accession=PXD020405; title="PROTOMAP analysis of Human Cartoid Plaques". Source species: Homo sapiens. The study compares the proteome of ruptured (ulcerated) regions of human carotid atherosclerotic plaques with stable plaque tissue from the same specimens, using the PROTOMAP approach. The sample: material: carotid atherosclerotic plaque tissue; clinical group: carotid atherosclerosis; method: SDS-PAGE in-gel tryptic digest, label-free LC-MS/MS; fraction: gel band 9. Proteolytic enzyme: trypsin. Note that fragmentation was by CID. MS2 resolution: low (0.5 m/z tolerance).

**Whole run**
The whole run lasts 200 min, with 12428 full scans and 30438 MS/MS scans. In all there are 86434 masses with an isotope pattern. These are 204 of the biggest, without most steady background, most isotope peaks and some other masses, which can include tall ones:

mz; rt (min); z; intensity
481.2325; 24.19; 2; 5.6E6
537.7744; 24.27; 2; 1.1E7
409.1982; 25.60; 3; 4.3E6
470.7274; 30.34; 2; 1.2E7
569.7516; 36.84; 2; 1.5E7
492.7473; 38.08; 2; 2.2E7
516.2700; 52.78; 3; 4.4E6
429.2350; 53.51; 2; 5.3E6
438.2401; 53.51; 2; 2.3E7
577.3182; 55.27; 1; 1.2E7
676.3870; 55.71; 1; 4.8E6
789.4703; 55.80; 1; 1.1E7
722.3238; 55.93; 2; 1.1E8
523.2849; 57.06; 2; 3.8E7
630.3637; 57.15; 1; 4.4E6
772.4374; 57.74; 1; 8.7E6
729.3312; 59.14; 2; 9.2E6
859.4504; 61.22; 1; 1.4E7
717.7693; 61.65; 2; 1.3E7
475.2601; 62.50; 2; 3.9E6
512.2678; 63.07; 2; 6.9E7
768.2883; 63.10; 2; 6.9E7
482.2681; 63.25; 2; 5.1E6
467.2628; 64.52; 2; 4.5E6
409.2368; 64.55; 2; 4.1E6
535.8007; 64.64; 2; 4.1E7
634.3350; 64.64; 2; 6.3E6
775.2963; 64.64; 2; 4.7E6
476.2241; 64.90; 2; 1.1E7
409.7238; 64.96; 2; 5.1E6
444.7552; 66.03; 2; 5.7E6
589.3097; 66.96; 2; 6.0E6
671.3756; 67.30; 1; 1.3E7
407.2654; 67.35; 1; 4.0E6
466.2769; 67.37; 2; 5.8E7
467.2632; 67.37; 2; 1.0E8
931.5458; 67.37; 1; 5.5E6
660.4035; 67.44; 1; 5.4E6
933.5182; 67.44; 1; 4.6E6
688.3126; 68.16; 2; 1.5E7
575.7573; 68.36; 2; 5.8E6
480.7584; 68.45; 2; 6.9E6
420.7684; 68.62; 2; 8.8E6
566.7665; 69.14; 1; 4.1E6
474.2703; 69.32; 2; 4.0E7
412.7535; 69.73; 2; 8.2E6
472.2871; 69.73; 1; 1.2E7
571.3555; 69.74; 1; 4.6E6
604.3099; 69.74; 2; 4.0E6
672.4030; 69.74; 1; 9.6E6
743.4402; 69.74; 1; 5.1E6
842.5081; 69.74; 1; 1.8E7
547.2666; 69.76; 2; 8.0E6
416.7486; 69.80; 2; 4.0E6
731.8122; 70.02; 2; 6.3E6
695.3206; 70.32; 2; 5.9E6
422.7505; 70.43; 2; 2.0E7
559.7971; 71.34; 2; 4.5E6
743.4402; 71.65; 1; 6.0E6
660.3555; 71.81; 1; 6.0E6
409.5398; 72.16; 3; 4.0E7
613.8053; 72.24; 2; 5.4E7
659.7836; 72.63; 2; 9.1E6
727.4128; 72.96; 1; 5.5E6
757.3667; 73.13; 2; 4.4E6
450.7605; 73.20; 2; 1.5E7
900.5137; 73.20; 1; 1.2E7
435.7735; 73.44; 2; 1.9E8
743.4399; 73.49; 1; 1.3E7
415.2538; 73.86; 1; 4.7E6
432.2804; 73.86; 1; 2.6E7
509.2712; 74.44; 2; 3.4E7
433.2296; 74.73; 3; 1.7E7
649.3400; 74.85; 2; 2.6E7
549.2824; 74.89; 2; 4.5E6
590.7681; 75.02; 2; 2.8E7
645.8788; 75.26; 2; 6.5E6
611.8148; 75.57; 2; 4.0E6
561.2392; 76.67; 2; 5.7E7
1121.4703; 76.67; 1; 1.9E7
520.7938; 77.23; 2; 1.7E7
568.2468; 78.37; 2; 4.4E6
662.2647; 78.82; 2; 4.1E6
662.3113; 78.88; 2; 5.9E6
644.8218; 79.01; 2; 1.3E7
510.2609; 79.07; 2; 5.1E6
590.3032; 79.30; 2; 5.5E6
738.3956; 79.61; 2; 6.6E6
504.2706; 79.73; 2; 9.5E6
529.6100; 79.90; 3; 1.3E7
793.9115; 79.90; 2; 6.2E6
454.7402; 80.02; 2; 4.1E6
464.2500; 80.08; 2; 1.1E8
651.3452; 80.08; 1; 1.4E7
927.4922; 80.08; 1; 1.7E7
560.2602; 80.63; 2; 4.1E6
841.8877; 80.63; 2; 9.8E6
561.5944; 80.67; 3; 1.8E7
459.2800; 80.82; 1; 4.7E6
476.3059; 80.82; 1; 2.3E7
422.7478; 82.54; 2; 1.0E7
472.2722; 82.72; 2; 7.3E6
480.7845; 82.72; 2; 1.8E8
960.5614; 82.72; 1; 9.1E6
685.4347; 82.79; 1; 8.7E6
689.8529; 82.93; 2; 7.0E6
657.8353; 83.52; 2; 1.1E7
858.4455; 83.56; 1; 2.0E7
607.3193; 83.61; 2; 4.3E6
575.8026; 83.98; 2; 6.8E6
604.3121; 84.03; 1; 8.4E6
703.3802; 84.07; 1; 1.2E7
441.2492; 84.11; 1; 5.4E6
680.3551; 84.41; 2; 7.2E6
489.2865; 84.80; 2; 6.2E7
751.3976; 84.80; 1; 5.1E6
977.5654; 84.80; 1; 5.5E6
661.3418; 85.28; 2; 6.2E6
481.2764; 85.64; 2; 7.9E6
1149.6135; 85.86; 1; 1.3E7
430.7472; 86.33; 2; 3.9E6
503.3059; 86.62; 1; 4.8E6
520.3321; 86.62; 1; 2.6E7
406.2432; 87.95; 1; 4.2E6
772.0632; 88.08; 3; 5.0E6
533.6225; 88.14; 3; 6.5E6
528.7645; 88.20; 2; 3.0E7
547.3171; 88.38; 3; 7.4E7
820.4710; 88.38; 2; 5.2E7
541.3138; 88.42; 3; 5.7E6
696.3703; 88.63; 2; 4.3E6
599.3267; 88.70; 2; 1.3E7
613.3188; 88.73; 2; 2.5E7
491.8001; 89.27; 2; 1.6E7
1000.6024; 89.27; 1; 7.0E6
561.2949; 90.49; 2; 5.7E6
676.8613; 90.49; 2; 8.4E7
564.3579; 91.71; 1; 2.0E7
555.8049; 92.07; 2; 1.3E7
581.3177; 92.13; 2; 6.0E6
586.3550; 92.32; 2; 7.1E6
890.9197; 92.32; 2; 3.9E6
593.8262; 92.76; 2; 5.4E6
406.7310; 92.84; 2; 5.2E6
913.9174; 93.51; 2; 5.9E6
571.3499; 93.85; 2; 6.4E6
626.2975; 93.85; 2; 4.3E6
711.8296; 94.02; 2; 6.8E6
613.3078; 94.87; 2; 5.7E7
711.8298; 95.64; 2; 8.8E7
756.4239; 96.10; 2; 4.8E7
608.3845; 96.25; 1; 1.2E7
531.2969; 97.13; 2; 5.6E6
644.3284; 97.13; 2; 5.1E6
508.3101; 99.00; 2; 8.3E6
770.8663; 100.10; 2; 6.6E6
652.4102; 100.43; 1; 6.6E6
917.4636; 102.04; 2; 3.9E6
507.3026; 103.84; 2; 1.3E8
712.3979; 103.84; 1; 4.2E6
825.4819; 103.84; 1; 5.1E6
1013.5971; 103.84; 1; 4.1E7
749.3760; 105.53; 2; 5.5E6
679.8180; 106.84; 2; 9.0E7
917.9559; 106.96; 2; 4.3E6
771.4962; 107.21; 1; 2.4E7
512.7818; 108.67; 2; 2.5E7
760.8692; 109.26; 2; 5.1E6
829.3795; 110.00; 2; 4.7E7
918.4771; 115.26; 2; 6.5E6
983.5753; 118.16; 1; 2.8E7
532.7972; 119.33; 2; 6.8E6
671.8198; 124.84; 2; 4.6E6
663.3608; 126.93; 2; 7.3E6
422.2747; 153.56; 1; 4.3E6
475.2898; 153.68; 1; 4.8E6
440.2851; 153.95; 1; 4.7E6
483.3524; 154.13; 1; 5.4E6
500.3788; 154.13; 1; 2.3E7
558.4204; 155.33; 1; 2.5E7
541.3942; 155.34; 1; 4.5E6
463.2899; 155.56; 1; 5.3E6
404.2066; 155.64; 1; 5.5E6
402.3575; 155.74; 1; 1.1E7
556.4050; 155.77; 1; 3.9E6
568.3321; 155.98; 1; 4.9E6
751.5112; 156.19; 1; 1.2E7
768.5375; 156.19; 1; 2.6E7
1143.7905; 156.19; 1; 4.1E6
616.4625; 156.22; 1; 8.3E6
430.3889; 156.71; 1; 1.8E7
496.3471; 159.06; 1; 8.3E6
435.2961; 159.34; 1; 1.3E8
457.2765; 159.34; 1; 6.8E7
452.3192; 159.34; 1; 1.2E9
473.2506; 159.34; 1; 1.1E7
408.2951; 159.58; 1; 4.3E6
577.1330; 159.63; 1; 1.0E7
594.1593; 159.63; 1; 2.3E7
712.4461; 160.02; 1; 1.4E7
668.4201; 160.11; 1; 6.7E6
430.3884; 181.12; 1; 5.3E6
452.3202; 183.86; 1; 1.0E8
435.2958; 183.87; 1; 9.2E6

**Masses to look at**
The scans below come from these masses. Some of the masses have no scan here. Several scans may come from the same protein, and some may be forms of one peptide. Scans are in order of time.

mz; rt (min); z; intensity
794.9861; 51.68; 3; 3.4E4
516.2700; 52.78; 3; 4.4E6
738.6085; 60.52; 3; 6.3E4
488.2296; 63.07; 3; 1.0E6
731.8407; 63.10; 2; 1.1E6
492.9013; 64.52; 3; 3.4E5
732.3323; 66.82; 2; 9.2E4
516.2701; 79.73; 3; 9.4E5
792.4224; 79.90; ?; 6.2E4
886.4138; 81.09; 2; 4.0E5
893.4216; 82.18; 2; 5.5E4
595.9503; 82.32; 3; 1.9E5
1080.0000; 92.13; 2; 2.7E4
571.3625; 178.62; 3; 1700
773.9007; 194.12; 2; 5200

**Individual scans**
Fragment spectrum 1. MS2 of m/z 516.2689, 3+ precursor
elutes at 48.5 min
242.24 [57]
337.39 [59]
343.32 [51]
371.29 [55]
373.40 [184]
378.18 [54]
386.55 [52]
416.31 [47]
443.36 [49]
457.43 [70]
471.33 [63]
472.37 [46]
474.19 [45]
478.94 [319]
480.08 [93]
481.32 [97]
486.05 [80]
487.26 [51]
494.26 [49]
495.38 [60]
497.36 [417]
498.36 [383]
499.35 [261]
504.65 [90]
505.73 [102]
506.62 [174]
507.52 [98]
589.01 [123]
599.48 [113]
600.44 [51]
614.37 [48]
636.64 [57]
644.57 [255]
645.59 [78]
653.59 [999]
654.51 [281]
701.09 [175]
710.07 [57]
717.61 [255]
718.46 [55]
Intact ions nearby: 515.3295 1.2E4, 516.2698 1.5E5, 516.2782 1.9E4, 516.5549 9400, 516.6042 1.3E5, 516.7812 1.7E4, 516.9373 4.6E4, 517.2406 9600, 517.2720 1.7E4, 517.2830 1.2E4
Likeliest peptide: LKEC[+57.0215]C[+57.0215]D[+14.0157]KPLLEK (tentative, 60%); LKEC[+57.0215]C[+57.0215]DK[+14.0157]PLLEK (speculative, 15%); LKEC[+57.0215]C[+57.0215]DKPLLE[+14.0157]K (speculative, 5%); LKE[+14.0157]C[+57.0215]C[+57.0215]DKPLLEK (speculative, 5%)
The doubt is over which residue is modified.
Source protein: Albumin (ALB, P02769, Bos taurus), a common contaminant
Interpreted peaks, assuming the first:
* 653.59 = y10(2+)
* 478.94 = y11(3+)
* 717.61 = y11(2+)
* 701.09 = b11(2+)
* 589.01 = y9(2+)
* 599.48 = y5
* 242.24 = b2
* 600.44 = y5 isotope

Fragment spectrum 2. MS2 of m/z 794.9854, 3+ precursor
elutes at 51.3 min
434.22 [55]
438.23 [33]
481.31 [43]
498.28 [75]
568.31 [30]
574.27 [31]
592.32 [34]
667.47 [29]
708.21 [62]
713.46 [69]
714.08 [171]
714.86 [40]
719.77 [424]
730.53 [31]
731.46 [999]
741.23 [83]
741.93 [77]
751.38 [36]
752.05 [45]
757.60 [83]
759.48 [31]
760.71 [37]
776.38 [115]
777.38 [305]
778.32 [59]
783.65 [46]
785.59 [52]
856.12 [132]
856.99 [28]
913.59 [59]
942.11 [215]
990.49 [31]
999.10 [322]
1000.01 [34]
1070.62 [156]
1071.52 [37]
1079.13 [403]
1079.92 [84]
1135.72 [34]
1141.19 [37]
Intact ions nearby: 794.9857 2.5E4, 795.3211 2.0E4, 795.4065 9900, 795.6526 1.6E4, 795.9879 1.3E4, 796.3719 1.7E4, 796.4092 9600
Likeliest peptide: LLC[+57.0215]NGDNDC[+57.0215]GD[+14.0157]QSDEANC[+57.0215]RR (speculative, 25%)
Source protein: Complement component C8 beta chain (C8B, P07358), if the peptide is right
Interpreted peaks:
* 719.77 = y18(3+)
* 1079.13 = y18(2+)
* 999.10 = y17(2+)
* 942.11 = y16(2+)
* 714.08 = y18-17(3+) or y18-18(3+)
* 856.12 = y14(2+)
* 757.60 = y19(3+)
* 741.23 = y12(2+)
* 913.59 = y15(2+)
* 568.31 = y9(2+)

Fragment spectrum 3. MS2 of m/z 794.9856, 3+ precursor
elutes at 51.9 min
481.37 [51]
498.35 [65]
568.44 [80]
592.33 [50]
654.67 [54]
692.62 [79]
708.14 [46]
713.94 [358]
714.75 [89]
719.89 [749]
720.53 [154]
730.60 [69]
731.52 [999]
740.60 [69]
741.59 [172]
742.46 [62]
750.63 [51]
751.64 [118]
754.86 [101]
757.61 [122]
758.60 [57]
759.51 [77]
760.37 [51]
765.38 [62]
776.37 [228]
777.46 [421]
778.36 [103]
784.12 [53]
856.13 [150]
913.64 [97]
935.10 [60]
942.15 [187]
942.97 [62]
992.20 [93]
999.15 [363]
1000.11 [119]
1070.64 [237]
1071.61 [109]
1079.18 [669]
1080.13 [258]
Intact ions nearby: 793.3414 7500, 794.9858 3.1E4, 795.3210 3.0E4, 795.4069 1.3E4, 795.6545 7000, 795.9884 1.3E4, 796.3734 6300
Likeliest peptide: unknown

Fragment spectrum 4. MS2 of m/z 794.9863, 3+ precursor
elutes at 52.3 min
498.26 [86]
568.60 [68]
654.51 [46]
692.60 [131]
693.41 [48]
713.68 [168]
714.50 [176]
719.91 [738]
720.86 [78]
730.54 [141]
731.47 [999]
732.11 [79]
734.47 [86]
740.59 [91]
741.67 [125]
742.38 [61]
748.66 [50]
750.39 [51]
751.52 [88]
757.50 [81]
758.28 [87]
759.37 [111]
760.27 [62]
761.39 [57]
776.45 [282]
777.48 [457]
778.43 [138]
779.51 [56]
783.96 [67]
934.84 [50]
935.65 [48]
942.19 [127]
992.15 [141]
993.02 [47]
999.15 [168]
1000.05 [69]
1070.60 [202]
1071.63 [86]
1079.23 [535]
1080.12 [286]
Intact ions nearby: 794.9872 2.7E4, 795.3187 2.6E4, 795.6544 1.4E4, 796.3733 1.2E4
Likeliest peptide: unknown

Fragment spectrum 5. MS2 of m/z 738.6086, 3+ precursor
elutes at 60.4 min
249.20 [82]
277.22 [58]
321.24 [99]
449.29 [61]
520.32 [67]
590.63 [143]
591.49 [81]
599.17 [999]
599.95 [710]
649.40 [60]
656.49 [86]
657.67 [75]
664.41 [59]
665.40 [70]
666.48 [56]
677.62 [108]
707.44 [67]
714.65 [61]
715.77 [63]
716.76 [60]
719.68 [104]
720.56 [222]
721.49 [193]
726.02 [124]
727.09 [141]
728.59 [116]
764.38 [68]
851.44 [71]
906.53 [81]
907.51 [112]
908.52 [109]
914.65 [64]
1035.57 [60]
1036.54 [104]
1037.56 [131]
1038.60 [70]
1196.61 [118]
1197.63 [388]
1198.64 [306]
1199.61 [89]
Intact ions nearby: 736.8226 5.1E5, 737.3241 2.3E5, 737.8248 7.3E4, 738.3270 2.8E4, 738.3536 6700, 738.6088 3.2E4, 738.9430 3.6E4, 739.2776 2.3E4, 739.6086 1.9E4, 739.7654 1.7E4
Likeliest peptide: LLC[+57.0215]N[+0.9840]GDNDC[+57.0215]GDQSDEANC[+57.0215]R (fair, 70%); LLC[+57.0215]NGDN[+0.9840]DC[+57.0215]GDQSDEANC[+57.0215]R (speculative, 15%)
The doubt is over which residue is modified.
Source protein: Complement component C8 beta chain (C8B, P07358)
Interpreted peaks, assuming the first:
* 726.02 = b13(2+)
* 656.49 = y11(2+)
* 851.44 = y7
* 764.38 = y6
* 520.32 = y4
* 914.65 = y16(2+)
* 449.29 = y3
* 649.40 = y5

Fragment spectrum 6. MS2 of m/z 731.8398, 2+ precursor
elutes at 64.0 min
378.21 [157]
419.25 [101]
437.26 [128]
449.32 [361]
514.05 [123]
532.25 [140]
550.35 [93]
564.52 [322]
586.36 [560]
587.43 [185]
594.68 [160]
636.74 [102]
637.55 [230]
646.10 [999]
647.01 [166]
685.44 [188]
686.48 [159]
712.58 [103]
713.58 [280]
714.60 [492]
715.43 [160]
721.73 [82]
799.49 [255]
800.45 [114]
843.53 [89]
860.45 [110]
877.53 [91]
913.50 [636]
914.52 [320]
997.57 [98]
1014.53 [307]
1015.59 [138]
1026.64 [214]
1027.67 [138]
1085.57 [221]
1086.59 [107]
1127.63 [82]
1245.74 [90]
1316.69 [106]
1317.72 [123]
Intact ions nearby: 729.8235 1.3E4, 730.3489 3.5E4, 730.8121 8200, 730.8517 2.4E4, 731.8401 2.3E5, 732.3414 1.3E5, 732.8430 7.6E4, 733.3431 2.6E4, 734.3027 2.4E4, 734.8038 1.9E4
Likeliest peptide: GDYTLNNVHAC[+57.0215]AK (firm, 99%)
Source protein: Complement component C8 beta chain (C8B, P07358)
Interpreted peaks:
* 646.10 = y11(2+)
* 913.50 = y8
* 586.36 = y5
* 449.32 = y4
* 564.52 = y10(2+)
* 914.52 = y8 isotope
* 1014.53 = b9
* 799.49 = y7
* 1085.57 = b10
* 1026.64 = y9
* 685.44 = y6
* 587.43 = y5 isotope
* 378.21 = y3
* 532.25 = b5-18
* 1015.59 = b9 isotope
* 1027.67 = y9 isotope
* 437.26 = b4
* 514.05 = y9(2+)
* 800.45 = y7 isotope
* 860.45 = b8-17
* 1086.59 = b10 isotope
* 1316.69 = b12
* 419.25 = b4-18
* 997.57 = b9-17
* 550.35 = b5
* 877.53 = b8
* 1245.74 = b11
* 1127.63 = y10

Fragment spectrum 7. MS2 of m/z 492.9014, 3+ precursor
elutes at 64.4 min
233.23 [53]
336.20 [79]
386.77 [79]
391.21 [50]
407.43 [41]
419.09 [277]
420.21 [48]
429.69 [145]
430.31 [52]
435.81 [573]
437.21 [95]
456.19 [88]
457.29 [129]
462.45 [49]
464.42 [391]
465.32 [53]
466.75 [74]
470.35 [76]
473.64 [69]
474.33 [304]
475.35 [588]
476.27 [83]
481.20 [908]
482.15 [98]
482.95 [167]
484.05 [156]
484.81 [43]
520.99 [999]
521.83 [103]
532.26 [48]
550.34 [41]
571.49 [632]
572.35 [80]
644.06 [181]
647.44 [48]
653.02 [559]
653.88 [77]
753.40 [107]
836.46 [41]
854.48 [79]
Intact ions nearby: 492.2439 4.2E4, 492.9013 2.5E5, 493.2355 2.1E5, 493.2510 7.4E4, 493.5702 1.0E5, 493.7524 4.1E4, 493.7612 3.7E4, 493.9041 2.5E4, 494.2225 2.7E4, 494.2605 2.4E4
Likeliest peptide: GDYTLNNVHAC[+71.0371]AK (speculative, 35%)
Source protein: Complement component C8 beta chain (C8B, P07358), if the peptide is right
Interpreted peaks:
* 520.99 = y9(2+)
* 571.49 = y10(2+)
* 435.81 = y11(3+)
* 653.02 = y11(2+)
* 464.42 = y8(2+)
* 474.33 = y12(3+)
* 419.09 = b4-18
* 644.06 = y11-18(2+)
* 437.21 = b4
* 336.20 = b3
* 532.26 = b5-18
* 420.21 = b4-18 isotope
* 550.34 = b5
* 407.43 = y7(2+)

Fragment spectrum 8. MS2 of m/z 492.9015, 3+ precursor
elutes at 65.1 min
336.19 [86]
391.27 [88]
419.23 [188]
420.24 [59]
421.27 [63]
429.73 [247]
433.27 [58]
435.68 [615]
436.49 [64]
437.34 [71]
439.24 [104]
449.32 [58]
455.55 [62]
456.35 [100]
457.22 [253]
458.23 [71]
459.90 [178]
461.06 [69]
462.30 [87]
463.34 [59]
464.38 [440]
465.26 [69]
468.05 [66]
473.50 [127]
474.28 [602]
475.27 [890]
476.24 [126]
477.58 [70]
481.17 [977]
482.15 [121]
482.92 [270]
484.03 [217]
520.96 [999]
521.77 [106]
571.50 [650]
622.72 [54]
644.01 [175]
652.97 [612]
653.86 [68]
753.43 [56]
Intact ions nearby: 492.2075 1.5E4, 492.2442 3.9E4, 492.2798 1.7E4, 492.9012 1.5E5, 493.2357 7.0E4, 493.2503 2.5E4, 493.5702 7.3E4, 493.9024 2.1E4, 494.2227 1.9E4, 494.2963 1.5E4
Likeliest peptide: GDYTLNNVHAC[+71.0371]AK (speculative, 35%)
Source protein: Complement component C8 beta chain (C8B, P07358), if the peptide is right
Interpreted peaks:
* 520.96 = y9(2+)
* 571.50 = y10(2+)
* 435.68 = y11(3+)
* 652.97 = y11(2+)
* 474.28 = y12(3+)
* 464.38 = y8(2+)
* 419.23 = b4-18
* 644.01 = y11-18(2+)
* 439.24 = b8(2+)
* 336.19 = b3
* 437.34 = b4
* 420.24 = b4-18 isotope

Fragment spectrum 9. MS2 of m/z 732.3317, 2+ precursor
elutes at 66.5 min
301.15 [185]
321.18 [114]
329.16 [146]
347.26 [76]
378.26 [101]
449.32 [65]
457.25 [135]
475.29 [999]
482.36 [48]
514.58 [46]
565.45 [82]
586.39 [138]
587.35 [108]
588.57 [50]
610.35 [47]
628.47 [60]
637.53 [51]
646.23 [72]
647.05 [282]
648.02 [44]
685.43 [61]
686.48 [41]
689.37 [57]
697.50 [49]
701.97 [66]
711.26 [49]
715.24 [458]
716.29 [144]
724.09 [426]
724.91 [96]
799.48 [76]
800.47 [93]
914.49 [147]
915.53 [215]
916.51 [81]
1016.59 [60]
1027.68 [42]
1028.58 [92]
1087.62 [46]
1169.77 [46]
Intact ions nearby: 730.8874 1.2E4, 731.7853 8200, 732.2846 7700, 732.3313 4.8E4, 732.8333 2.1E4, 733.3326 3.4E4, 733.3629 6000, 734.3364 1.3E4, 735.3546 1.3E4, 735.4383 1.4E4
Relative to scan 6, the neutral mass is about 0.98 Da heavier. The peaks in common include scan 6's y3, y4, y5, y6 and y7.
Likeliest peptide: GDYTLN[+0.9840]NVHAC[+57.0215]AK (tentative, 60%); GDYTLNN[+0.9840]VHAC[+57.0215]AK (speculative, 35%)
The doubt is over which residue is modified.
Source protein: Complement component C8 beta chain (C8B, P07358)
Interpreted peaks, assuming the first:
* 914.49 = y8
* 586.39 = y5
* 378.26 = y3
* 799.48 = y7
* 449.32 = y4
* 685.43 = y6
* 514.58 = y9(2+)
* 1027.68 = y9

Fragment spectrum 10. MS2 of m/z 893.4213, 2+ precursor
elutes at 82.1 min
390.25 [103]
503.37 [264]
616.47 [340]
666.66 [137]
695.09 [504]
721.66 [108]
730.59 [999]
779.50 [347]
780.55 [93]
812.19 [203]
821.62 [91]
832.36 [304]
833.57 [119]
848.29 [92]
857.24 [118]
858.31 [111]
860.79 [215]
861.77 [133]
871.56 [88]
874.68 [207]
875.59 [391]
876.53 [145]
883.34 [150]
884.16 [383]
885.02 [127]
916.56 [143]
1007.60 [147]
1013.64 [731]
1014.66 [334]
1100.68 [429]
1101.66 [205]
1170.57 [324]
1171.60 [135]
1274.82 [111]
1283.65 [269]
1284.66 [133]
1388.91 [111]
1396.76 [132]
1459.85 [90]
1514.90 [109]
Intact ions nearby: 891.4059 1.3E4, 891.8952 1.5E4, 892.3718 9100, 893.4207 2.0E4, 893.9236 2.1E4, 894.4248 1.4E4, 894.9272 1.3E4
Likeliest peptide: YYAGGC[+71.0371]SPHYILNTR (fair, 75%)
Source protein: Complement component C8 beta chain (C8B, P07358), if the peptide is right
Interpreted peaks:
* 730.59 = y13(2+)
* 1013.64 = y8
* 695.09 = y12(2+)
* 1100.68 = y9
* 884.16 = parent-18(2+)
* 779.50 = y6
* 616.47 = y5
* 1014.66 = y8 isotope
* 1170.57 = b10
* 1283.65 = b11
* 503.37 = y4
* 1101.66 = y9 isotope
* 812.19 = y14(2+)
* 1007.60 = b9
* 916.56 = y7
* 666.66 = y11(2+)
* 1171.60 = b10 isotope
* 1284.66 = b11 isotope
* 1396.76 = b12
* 1274.82 = y10
* 1388.91 = y12
* 721.66 = y13-18(2+)
* 390.25 = y3
* 780.55 = y6 isotope
* 1459.85 = y13

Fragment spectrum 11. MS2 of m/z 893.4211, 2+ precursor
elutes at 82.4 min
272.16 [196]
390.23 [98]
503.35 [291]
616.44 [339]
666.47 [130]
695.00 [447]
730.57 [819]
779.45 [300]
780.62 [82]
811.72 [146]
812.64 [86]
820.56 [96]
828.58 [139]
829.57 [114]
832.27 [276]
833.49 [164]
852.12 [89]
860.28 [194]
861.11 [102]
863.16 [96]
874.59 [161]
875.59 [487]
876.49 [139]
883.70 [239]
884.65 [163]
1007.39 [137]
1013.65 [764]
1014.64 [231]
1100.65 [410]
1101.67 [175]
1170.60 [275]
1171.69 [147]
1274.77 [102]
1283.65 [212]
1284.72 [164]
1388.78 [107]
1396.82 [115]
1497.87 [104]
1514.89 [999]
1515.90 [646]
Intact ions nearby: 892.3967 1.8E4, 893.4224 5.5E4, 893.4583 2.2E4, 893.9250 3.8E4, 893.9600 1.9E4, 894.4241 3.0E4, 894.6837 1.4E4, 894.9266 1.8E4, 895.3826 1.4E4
Likeliest peptide: YYAGGC[+71.0371]SPHYILNTR (fair, 75%)
Source protein: Complement component C8 beta chain (C8B, P07358), if the peptide is right
Interpreted peaks:
* 730.57 = y13(2+)
* 1013.65 = y8
* 695.00 = y12(2+)
* 1100.65 = y9
* 616.44 = y5
* 779.45 = y6
* 503.35 = y4
* 1170.60 = b10
* 1014.64 = y8 isotope
* 1283.65 = b11
* 1101.67 = y9 isotope
* 1284.72 = b11 isotope
* 1171.69 = b10 isotope
* 1007.39 = b9
* 666.47 = y11(2+)
* 1396.82 = b12
* 1388.78 = y12
* 1274.77 = y10
* 390.23 = y3
* 780.62 = y6 isotope

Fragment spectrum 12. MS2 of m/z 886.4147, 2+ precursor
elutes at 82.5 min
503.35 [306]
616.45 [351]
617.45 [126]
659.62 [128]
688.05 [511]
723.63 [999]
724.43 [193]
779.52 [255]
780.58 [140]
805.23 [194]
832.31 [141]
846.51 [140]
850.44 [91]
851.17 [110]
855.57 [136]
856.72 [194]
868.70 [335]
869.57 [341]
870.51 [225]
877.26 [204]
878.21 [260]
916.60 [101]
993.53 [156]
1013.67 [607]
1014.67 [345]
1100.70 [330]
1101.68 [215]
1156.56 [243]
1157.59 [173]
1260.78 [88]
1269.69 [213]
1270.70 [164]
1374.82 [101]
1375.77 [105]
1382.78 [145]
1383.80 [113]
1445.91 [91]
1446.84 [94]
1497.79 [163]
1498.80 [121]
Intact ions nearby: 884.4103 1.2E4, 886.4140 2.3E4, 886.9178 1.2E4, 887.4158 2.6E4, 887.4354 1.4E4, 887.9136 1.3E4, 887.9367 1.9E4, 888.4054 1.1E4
Likeliest peptide: YYAGGC[+57.0215]SPHYILNTR (firm, 99%)
Source protein: Complement component C8 beta chain (C8B, P07358)
Interpreted peaks:
* 723.63 = y13(2+)
* 1013.67 = y8
* 688.05 = y12(2+)
* 616.45 = y5
* 1014.67 = y8 isotope
* 1100.70 = y9
* 503.35 = y4
* 779.52 = y6
* 1156.56 = b10
* 1101.68 = y9 isotope
* 1269.69 = b11
* 805.23 = y14(2+)
* 1157.59 = b10 isotope
* 1270.70 = b11 isotope
* 993.53 = b9
* 1382.78 = b12
* 780.58 = y6 isotope
* 659.62 = y11(2+)
* 617.45 = y5 isotope
* 1383.80 = b12 isotope
* 1375.77 = y12 isotope
* 916.60 = y7
* 1374.82 = y12
* 1446.84 = y13 isotope
* 1445.91 = y13
* 1260.78 = y10

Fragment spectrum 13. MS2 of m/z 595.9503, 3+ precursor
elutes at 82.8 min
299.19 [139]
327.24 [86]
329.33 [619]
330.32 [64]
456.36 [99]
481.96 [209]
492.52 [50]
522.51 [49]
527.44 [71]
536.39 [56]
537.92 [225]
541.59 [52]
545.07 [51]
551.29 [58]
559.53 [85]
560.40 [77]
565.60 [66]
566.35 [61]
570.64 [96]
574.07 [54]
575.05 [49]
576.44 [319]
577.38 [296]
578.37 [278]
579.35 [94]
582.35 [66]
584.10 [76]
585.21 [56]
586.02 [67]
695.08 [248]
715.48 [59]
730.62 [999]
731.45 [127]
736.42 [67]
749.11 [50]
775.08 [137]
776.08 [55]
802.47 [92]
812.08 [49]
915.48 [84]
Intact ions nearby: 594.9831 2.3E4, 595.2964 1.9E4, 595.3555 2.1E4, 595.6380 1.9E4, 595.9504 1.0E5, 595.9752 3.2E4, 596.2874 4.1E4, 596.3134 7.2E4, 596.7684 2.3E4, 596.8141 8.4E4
Likeliest peptide: no confident match

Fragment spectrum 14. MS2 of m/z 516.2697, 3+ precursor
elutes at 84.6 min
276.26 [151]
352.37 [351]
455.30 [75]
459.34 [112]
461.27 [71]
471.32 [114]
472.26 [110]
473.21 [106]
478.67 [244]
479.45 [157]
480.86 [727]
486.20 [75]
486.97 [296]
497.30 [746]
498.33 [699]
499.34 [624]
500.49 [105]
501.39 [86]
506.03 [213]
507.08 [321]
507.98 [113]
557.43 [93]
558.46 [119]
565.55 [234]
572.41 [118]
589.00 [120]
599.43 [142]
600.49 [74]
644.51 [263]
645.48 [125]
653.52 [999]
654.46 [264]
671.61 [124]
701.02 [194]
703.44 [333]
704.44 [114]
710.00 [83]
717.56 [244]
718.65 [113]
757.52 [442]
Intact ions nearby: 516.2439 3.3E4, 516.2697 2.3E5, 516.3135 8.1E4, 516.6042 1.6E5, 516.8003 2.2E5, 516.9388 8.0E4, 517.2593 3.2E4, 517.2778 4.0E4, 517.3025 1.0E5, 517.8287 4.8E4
Likeliest peptide: LKEC[+57.0215]C[+57.0215]EKPLLEK (fair, 70%); LKEC[+57.0215]C[+57.0215]D[+14.0157]KPLLEK (speculative, 10%)
Source protein: Albumin (ALB, P02768), if the peptide is right
Interpreted peaks, assuming the first:
* 653.52 = y10(2+)
* 717.56 = y11(2+)
* 701.02 = b11(2+)
* 276.26 = y2
* 599.43 = y5
* 589.00 = y9(2+)
* 600.49 = y5 isotope

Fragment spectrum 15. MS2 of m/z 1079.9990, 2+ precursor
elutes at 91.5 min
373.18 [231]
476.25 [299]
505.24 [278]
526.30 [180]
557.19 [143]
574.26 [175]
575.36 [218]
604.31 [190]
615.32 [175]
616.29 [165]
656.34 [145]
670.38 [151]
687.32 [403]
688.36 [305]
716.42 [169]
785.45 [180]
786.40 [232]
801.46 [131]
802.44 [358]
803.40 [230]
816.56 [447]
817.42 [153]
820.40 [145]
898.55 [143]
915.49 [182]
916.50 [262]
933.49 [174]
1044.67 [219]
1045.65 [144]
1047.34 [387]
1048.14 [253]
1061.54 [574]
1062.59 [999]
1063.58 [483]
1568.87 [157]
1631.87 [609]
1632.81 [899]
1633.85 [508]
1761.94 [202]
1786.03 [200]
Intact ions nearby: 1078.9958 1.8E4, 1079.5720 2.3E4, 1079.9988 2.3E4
Likeliest peptide: EDAGAGGEDVGAGGEDVGAGRRR with an M+1 precursor (speculative, 30%)
Source protein: Golgin subfamily A member 6-like protein 2 (GOLGA6L2, Q8N9W4), if the peptide is right
Interpreted peaks:
* 687.32 = b8
* 802.44 = b9
* 373.18 = b4
* 803.40 = b9 isotope
* 1786.03 = y19
* 526.30 = y4-18
* 615.32 = y5

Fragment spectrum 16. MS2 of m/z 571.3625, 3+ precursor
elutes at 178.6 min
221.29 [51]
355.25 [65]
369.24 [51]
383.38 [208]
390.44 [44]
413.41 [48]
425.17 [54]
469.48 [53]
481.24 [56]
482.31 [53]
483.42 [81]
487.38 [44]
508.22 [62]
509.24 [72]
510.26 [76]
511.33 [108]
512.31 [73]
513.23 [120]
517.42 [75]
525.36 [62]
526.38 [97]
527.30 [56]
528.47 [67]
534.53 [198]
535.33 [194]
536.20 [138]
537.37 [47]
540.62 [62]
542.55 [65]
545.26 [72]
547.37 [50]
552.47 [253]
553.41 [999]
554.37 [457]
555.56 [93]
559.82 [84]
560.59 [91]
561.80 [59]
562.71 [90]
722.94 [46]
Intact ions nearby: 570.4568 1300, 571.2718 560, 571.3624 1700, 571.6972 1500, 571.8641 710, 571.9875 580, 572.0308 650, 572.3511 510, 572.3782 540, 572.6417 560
Likeliest peptide: no peptide assigned

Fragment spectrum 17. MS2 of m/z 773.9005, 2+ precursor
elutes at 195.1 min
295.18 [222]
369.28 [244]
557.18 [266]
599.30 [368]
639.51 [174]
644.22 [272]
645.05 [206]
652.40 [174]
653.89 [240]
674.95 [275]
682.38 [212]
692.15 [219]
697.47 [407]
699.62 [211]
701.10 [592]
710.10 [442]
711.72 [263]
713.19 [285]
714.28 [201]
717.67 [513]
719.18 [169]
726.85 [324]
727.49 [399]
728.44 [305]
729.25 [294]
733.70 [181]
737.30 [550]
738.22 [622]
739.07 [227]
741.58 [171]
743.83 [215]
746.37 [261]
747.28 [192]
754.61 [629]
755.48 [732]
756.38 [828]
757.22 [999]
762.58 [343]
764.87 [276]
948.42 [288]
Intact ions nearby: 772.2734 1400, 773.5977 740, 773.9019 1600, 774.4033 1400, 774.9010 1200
Likeliest peptide: LKEC[+57.0215]C[+57.0215]EKPLLEK (speculative, 30%)
Source protein: Albumin (ALB, P02768), if the peptide is right
Interpreted peaks:
* 701.10 = b11(2+)
* 717.67 = y11(2+)
* 727.49 = y6
* 599.30 = y5
* 948.42 = b7
* 764.87 = parent-18(2+)

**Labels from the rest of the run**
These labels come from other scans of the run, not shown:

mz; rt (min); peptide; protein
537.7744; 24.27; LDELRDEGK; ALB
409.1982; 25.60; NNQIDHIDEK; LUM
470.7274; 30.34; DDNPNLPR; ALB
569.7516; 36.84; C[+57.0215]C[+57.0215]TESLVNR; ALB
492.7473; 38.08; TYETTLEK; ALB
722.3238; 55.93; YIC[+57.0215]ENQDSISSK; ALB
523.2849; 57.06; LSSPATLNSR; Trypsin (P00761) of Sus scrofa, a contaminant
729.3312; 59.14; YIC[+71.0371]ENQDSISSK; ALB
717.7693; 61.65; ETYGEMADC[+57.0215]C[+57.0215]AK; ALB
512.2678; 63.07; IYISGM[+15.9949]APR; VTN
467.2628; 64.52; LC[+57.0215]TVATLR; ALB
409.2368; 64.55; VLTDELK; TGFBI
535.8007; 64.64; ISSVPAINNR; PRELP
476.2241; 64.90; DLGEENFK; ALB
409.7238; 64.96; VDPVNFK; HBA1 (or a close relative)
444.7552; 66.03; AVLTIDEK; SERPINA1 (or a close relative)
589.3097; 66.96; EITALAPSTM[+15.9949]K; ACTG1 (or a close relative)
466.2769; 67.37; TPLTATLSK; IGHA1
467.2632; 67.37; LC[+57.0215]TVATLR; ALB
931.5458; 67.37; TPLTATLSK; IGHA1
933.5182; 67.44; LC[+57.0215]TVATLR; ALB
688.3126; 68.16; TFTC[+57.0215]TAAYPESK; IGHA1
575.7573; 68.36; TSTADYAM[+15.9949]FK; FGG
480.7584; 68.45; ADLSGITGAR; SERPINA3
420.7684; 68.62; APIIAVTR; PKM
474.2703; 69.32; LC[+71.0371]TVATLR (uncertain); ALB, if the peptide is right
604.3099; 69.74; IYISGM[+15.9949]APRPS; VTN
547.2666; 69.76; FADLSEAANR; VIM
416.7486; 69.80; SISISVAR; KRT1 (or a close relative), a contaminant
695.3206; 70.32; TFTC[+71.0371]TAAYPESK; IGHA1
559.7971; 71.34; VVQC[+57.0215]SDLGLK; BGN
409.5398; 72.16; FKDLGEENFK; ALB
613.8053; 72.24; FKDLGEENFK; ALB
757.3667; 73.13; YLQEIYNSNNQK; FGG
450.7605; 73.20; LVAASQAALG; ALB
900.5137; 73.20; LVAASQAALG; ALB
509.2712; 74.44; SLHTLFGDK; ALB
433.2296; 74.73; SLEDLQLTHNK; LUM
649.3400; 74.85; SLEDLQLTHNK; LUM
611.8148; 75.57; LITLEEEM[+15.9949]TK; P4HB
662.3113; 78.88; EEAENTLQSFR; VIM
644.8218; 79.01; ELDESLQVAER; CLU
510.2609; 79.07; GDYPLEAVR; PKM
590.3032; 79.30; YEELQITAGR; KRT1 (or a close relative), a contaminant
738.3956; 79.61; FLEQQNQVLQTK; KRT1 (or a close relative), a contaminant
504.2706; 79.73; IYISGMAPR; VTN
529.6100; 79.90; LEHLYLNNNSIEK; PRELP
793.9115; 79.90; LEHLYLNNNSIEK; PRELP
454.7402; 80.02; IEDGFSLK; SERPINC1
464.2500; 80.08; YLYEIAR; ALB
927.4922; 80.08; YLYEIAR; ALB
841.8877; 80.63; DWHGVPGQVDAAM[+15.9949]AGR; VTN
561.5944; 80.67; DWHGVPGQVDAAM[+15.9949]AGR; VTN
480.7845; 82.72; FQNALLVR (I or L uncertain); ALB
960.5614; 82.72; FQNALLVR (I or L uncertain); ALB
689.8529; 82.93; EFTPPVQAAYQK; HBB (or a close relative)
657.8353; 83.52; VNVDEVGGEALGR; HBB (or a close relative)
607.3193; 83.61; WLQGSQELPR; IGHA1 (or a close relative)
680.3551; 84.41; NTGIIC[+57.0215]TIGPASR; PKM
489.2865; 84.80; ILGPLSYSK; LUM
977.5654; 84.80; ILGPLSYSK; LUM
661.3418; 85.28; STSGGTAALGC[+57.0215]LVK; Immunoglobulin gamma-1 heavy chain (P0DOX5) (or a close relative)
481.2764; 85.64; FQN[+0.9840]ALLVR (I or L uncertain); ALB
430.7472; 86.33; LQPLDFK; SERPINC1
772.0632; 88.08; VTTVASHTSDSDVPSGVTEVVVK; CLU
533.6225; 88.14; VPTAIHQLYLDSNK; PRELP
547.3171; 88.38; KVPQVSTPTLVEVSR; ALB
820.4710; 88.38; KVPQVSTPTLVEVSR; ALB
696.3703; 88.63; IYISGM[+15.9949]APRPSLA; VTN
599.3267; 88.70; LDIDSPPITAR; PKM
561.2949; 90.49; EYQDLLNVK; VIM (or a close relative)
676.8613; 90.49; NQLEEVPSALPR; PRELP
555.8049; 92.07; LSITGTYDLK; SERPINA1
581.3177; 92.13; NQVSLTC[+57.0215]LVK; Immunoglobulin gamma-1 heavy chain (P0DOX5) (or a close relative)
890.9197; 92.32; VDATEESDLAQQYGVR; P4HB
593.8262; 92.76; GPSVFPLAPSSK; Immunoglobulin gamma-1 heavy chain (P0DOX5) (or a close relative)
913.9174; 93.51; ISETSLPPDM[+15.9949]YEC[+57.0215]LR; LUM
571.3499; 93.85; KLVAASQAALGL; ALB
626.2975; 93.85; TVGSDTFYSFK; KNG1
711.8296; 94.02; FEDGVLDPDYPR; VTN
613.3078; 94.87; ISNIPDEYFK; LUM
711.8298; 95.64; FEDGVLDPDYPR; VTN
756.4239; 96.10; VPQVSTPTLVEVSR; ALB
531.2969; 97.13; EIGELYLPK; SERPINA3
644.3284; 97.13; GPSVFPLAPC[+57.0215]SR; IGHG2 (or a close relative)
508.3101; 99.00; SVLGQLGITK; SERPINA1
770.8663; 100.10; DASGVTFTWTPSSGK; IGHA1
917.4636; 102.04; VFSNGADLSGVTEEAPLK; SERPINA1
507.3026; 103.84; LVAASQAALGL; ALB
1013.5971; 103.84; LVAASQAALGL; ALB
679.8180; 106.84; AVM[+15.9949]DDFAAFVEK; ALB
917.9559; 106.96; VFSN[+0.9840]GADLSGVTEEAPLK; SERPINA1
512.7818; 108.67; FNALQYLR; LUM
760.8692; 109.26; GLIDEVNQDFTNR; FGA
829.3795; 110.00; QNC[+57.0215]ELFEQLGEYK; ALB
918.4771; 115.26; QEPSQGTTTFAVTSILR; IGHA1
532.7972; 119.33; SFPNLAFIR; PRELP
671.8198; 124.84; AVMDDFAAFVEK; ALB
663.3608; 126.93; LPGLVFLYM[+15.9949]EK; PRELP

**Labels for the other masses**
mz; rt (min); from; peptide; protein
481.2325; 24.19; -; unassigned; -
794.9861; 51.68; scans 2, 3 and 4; LLC[+57.0215]NGDNDC[+57.0215]GD[+14.0157]QSDEANC[+57.0215]RR (only a guess); C8B, if the peptide is right
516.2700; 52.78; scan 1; LKEC[+57.0215]C[+57.0215]D[+14.0157]KPLLEK (site uncertain); ALB of Bos taurus, a contaminant
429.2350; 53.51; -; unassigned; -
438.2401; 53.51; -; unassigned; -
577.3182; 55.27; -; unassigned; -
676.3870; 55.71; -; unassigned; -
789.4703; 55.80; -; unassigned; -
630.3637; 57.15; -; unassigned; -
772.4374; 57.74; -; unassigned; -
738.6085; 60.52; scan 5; LLC[+57.0215]N[+0.9840]GDNDC[+57.0215]GDQSDEANC[+57.0215]R (site uncertain); C8B
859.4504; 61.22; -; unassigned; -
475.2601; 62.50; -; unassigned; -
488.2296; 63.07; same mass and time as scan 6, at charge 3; GDYTLNNVHAC[+57.0215]AK; C8B
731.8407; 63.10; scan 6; GDYTLNNVHAC[+57.0215]AK; C8B
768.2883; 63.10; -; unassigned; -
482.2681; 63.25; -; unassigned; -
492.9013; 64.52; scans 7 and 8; GDYTLNNVHAC[+71.0371]AK (only a guess); C8B, if the peptide is right
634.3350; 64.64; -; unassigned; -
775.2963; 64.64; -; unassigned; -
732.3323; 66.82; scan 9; GDYTLN[+0.9840]NVHAC[+57.0215]AK (site uncertain); C8B
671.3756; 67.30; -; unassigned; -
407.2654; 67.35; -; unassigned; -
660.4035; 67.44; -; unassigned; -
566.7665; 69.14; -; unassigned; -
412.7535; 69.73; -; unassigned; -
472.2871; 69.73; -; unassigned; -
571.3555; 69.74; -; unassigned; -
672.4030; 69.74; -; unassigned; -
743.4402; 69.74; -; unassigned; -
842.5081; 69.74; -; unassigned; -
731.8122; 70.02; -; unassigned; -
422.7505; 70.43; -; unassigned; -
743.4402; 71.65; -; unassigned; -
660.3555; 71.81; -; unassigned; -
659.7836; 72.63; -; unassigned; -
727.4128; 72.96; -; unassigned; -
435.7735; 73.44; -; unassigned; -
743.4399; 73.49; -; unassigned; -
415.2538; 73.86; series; likely an ethoxylated polymer, in a series 44.026 Da apart in neutral mass; -
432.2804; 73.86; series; likely an ethoxylated polymer, in a series 44.026 Da apart in neutral mass; -
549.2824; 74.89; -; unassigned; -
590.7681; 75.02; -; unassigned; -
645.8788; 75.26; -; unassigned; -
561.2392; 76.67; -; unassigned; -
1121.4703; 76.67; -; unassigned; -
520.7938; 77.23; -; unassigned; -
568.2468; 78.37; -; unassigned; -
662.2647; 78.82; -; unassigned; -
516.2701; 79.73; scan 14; LKEC[+57.0215]C[+57.0215]EKPLLEK (uncertain); ALB, if the peptide is right
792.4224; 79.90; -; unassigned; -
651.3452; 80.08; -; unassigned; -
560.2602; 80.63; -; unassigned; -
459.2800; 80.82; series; likely an ethoxylated polymer, in a series 44.026 Da apart in neutral mass; -
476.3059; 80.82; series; likely an ethoxylated polymer, in a series 44.026 Da apart in neutral mass; -
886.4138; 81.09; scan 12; YYAGGC[+57.0215]SPHYILNTR; C8B
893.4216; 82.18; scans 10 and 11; YYAGGC[+71.0371]SPHYILNTR (uncertain); C8B, if the peptide is right
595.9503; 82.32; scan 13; unassigned; -
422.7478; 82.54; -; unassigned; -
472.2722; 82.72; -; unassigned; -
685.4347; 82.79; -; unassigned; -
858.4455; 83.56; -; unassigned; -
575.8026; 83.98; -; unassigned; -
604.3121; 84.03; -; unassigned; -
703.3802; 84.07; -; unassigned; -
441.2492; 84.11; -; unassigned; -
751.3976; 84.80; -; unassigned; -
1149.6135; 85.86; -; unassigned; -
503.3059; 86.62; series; likely an ethoxylated polymer, in a series 44.026 Da apart in neutral mass; -
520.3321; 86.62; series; likely an ethoxylated polymer, in a series 44.026 Da apart in neutral mass; -
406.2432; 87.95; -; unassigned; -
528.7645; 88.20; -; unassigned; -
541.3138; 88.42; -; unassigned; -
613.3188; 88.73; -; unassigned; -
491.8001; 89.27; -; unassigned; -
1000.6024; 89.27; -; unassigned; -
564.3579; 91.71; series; likely an ethoxylated polymer, in a series 44.026 Da apart in neutral mass; -
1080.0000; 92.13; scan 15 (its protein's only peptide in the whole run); EDAGAGGEDVGAGGEDVGAGRRR with an M+1 precursor (only a guess); GOLGA6L2, if the peptide is right (rests on one peptide)
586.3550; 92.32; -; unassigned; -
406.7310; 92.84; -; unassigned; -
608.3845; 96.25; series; likely an ethoxylated polymer, in a series 44.026 Da apart in neutral mass; -
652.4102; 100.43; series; likely an ethoxylated polymer, in a series 44.026 Da apart in neutral mass; -
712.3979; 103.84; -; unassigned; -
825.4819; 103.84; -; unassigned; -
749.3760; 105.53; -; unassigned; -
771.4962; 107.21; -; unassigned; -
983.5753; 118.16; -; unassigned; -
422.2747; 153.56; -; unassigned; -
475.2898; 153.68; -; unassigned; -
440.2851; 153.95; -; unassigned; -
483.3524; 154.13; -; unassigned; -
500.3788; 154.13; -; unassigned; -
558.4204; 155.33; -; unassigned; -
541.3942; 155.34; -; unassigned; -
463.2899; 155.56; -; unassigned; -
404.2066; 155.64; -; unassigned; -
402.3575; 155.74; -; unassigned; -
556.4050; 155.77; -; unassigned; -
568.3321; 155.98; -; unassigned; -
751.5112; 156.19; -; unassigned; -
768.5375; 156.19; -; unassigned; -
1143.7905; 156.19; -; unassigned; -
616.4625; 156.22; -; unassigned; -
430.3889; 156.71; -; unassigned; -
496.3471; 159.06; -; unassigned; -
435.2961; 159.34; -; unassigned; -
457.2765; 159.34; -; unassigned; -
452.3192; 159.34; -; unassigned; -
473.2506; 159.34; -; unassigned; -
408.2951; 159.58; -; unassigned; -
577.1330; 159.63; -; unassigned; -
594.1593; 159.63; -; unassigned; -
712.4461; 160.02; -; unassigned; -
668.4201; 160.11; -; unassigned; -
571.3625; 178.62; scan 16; unassigned; -
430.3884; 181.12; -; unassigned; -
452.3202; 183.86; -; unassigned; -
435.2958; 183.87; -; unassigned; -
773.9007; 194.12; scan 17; LKEC[+57.0215]C[+57.0215]EKPLLEK (only a guess); ALB, if the peptide is right

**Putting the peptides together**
- Scans 5, 6, 9 and 12: 3 peptides of Complement component C8 beta chain (C8B, P07358). These scans cover residues 138-156, 195-209 and 368-380 of its 591 residues. Scans 2, 7, 8, 10 and 11 may belong here too.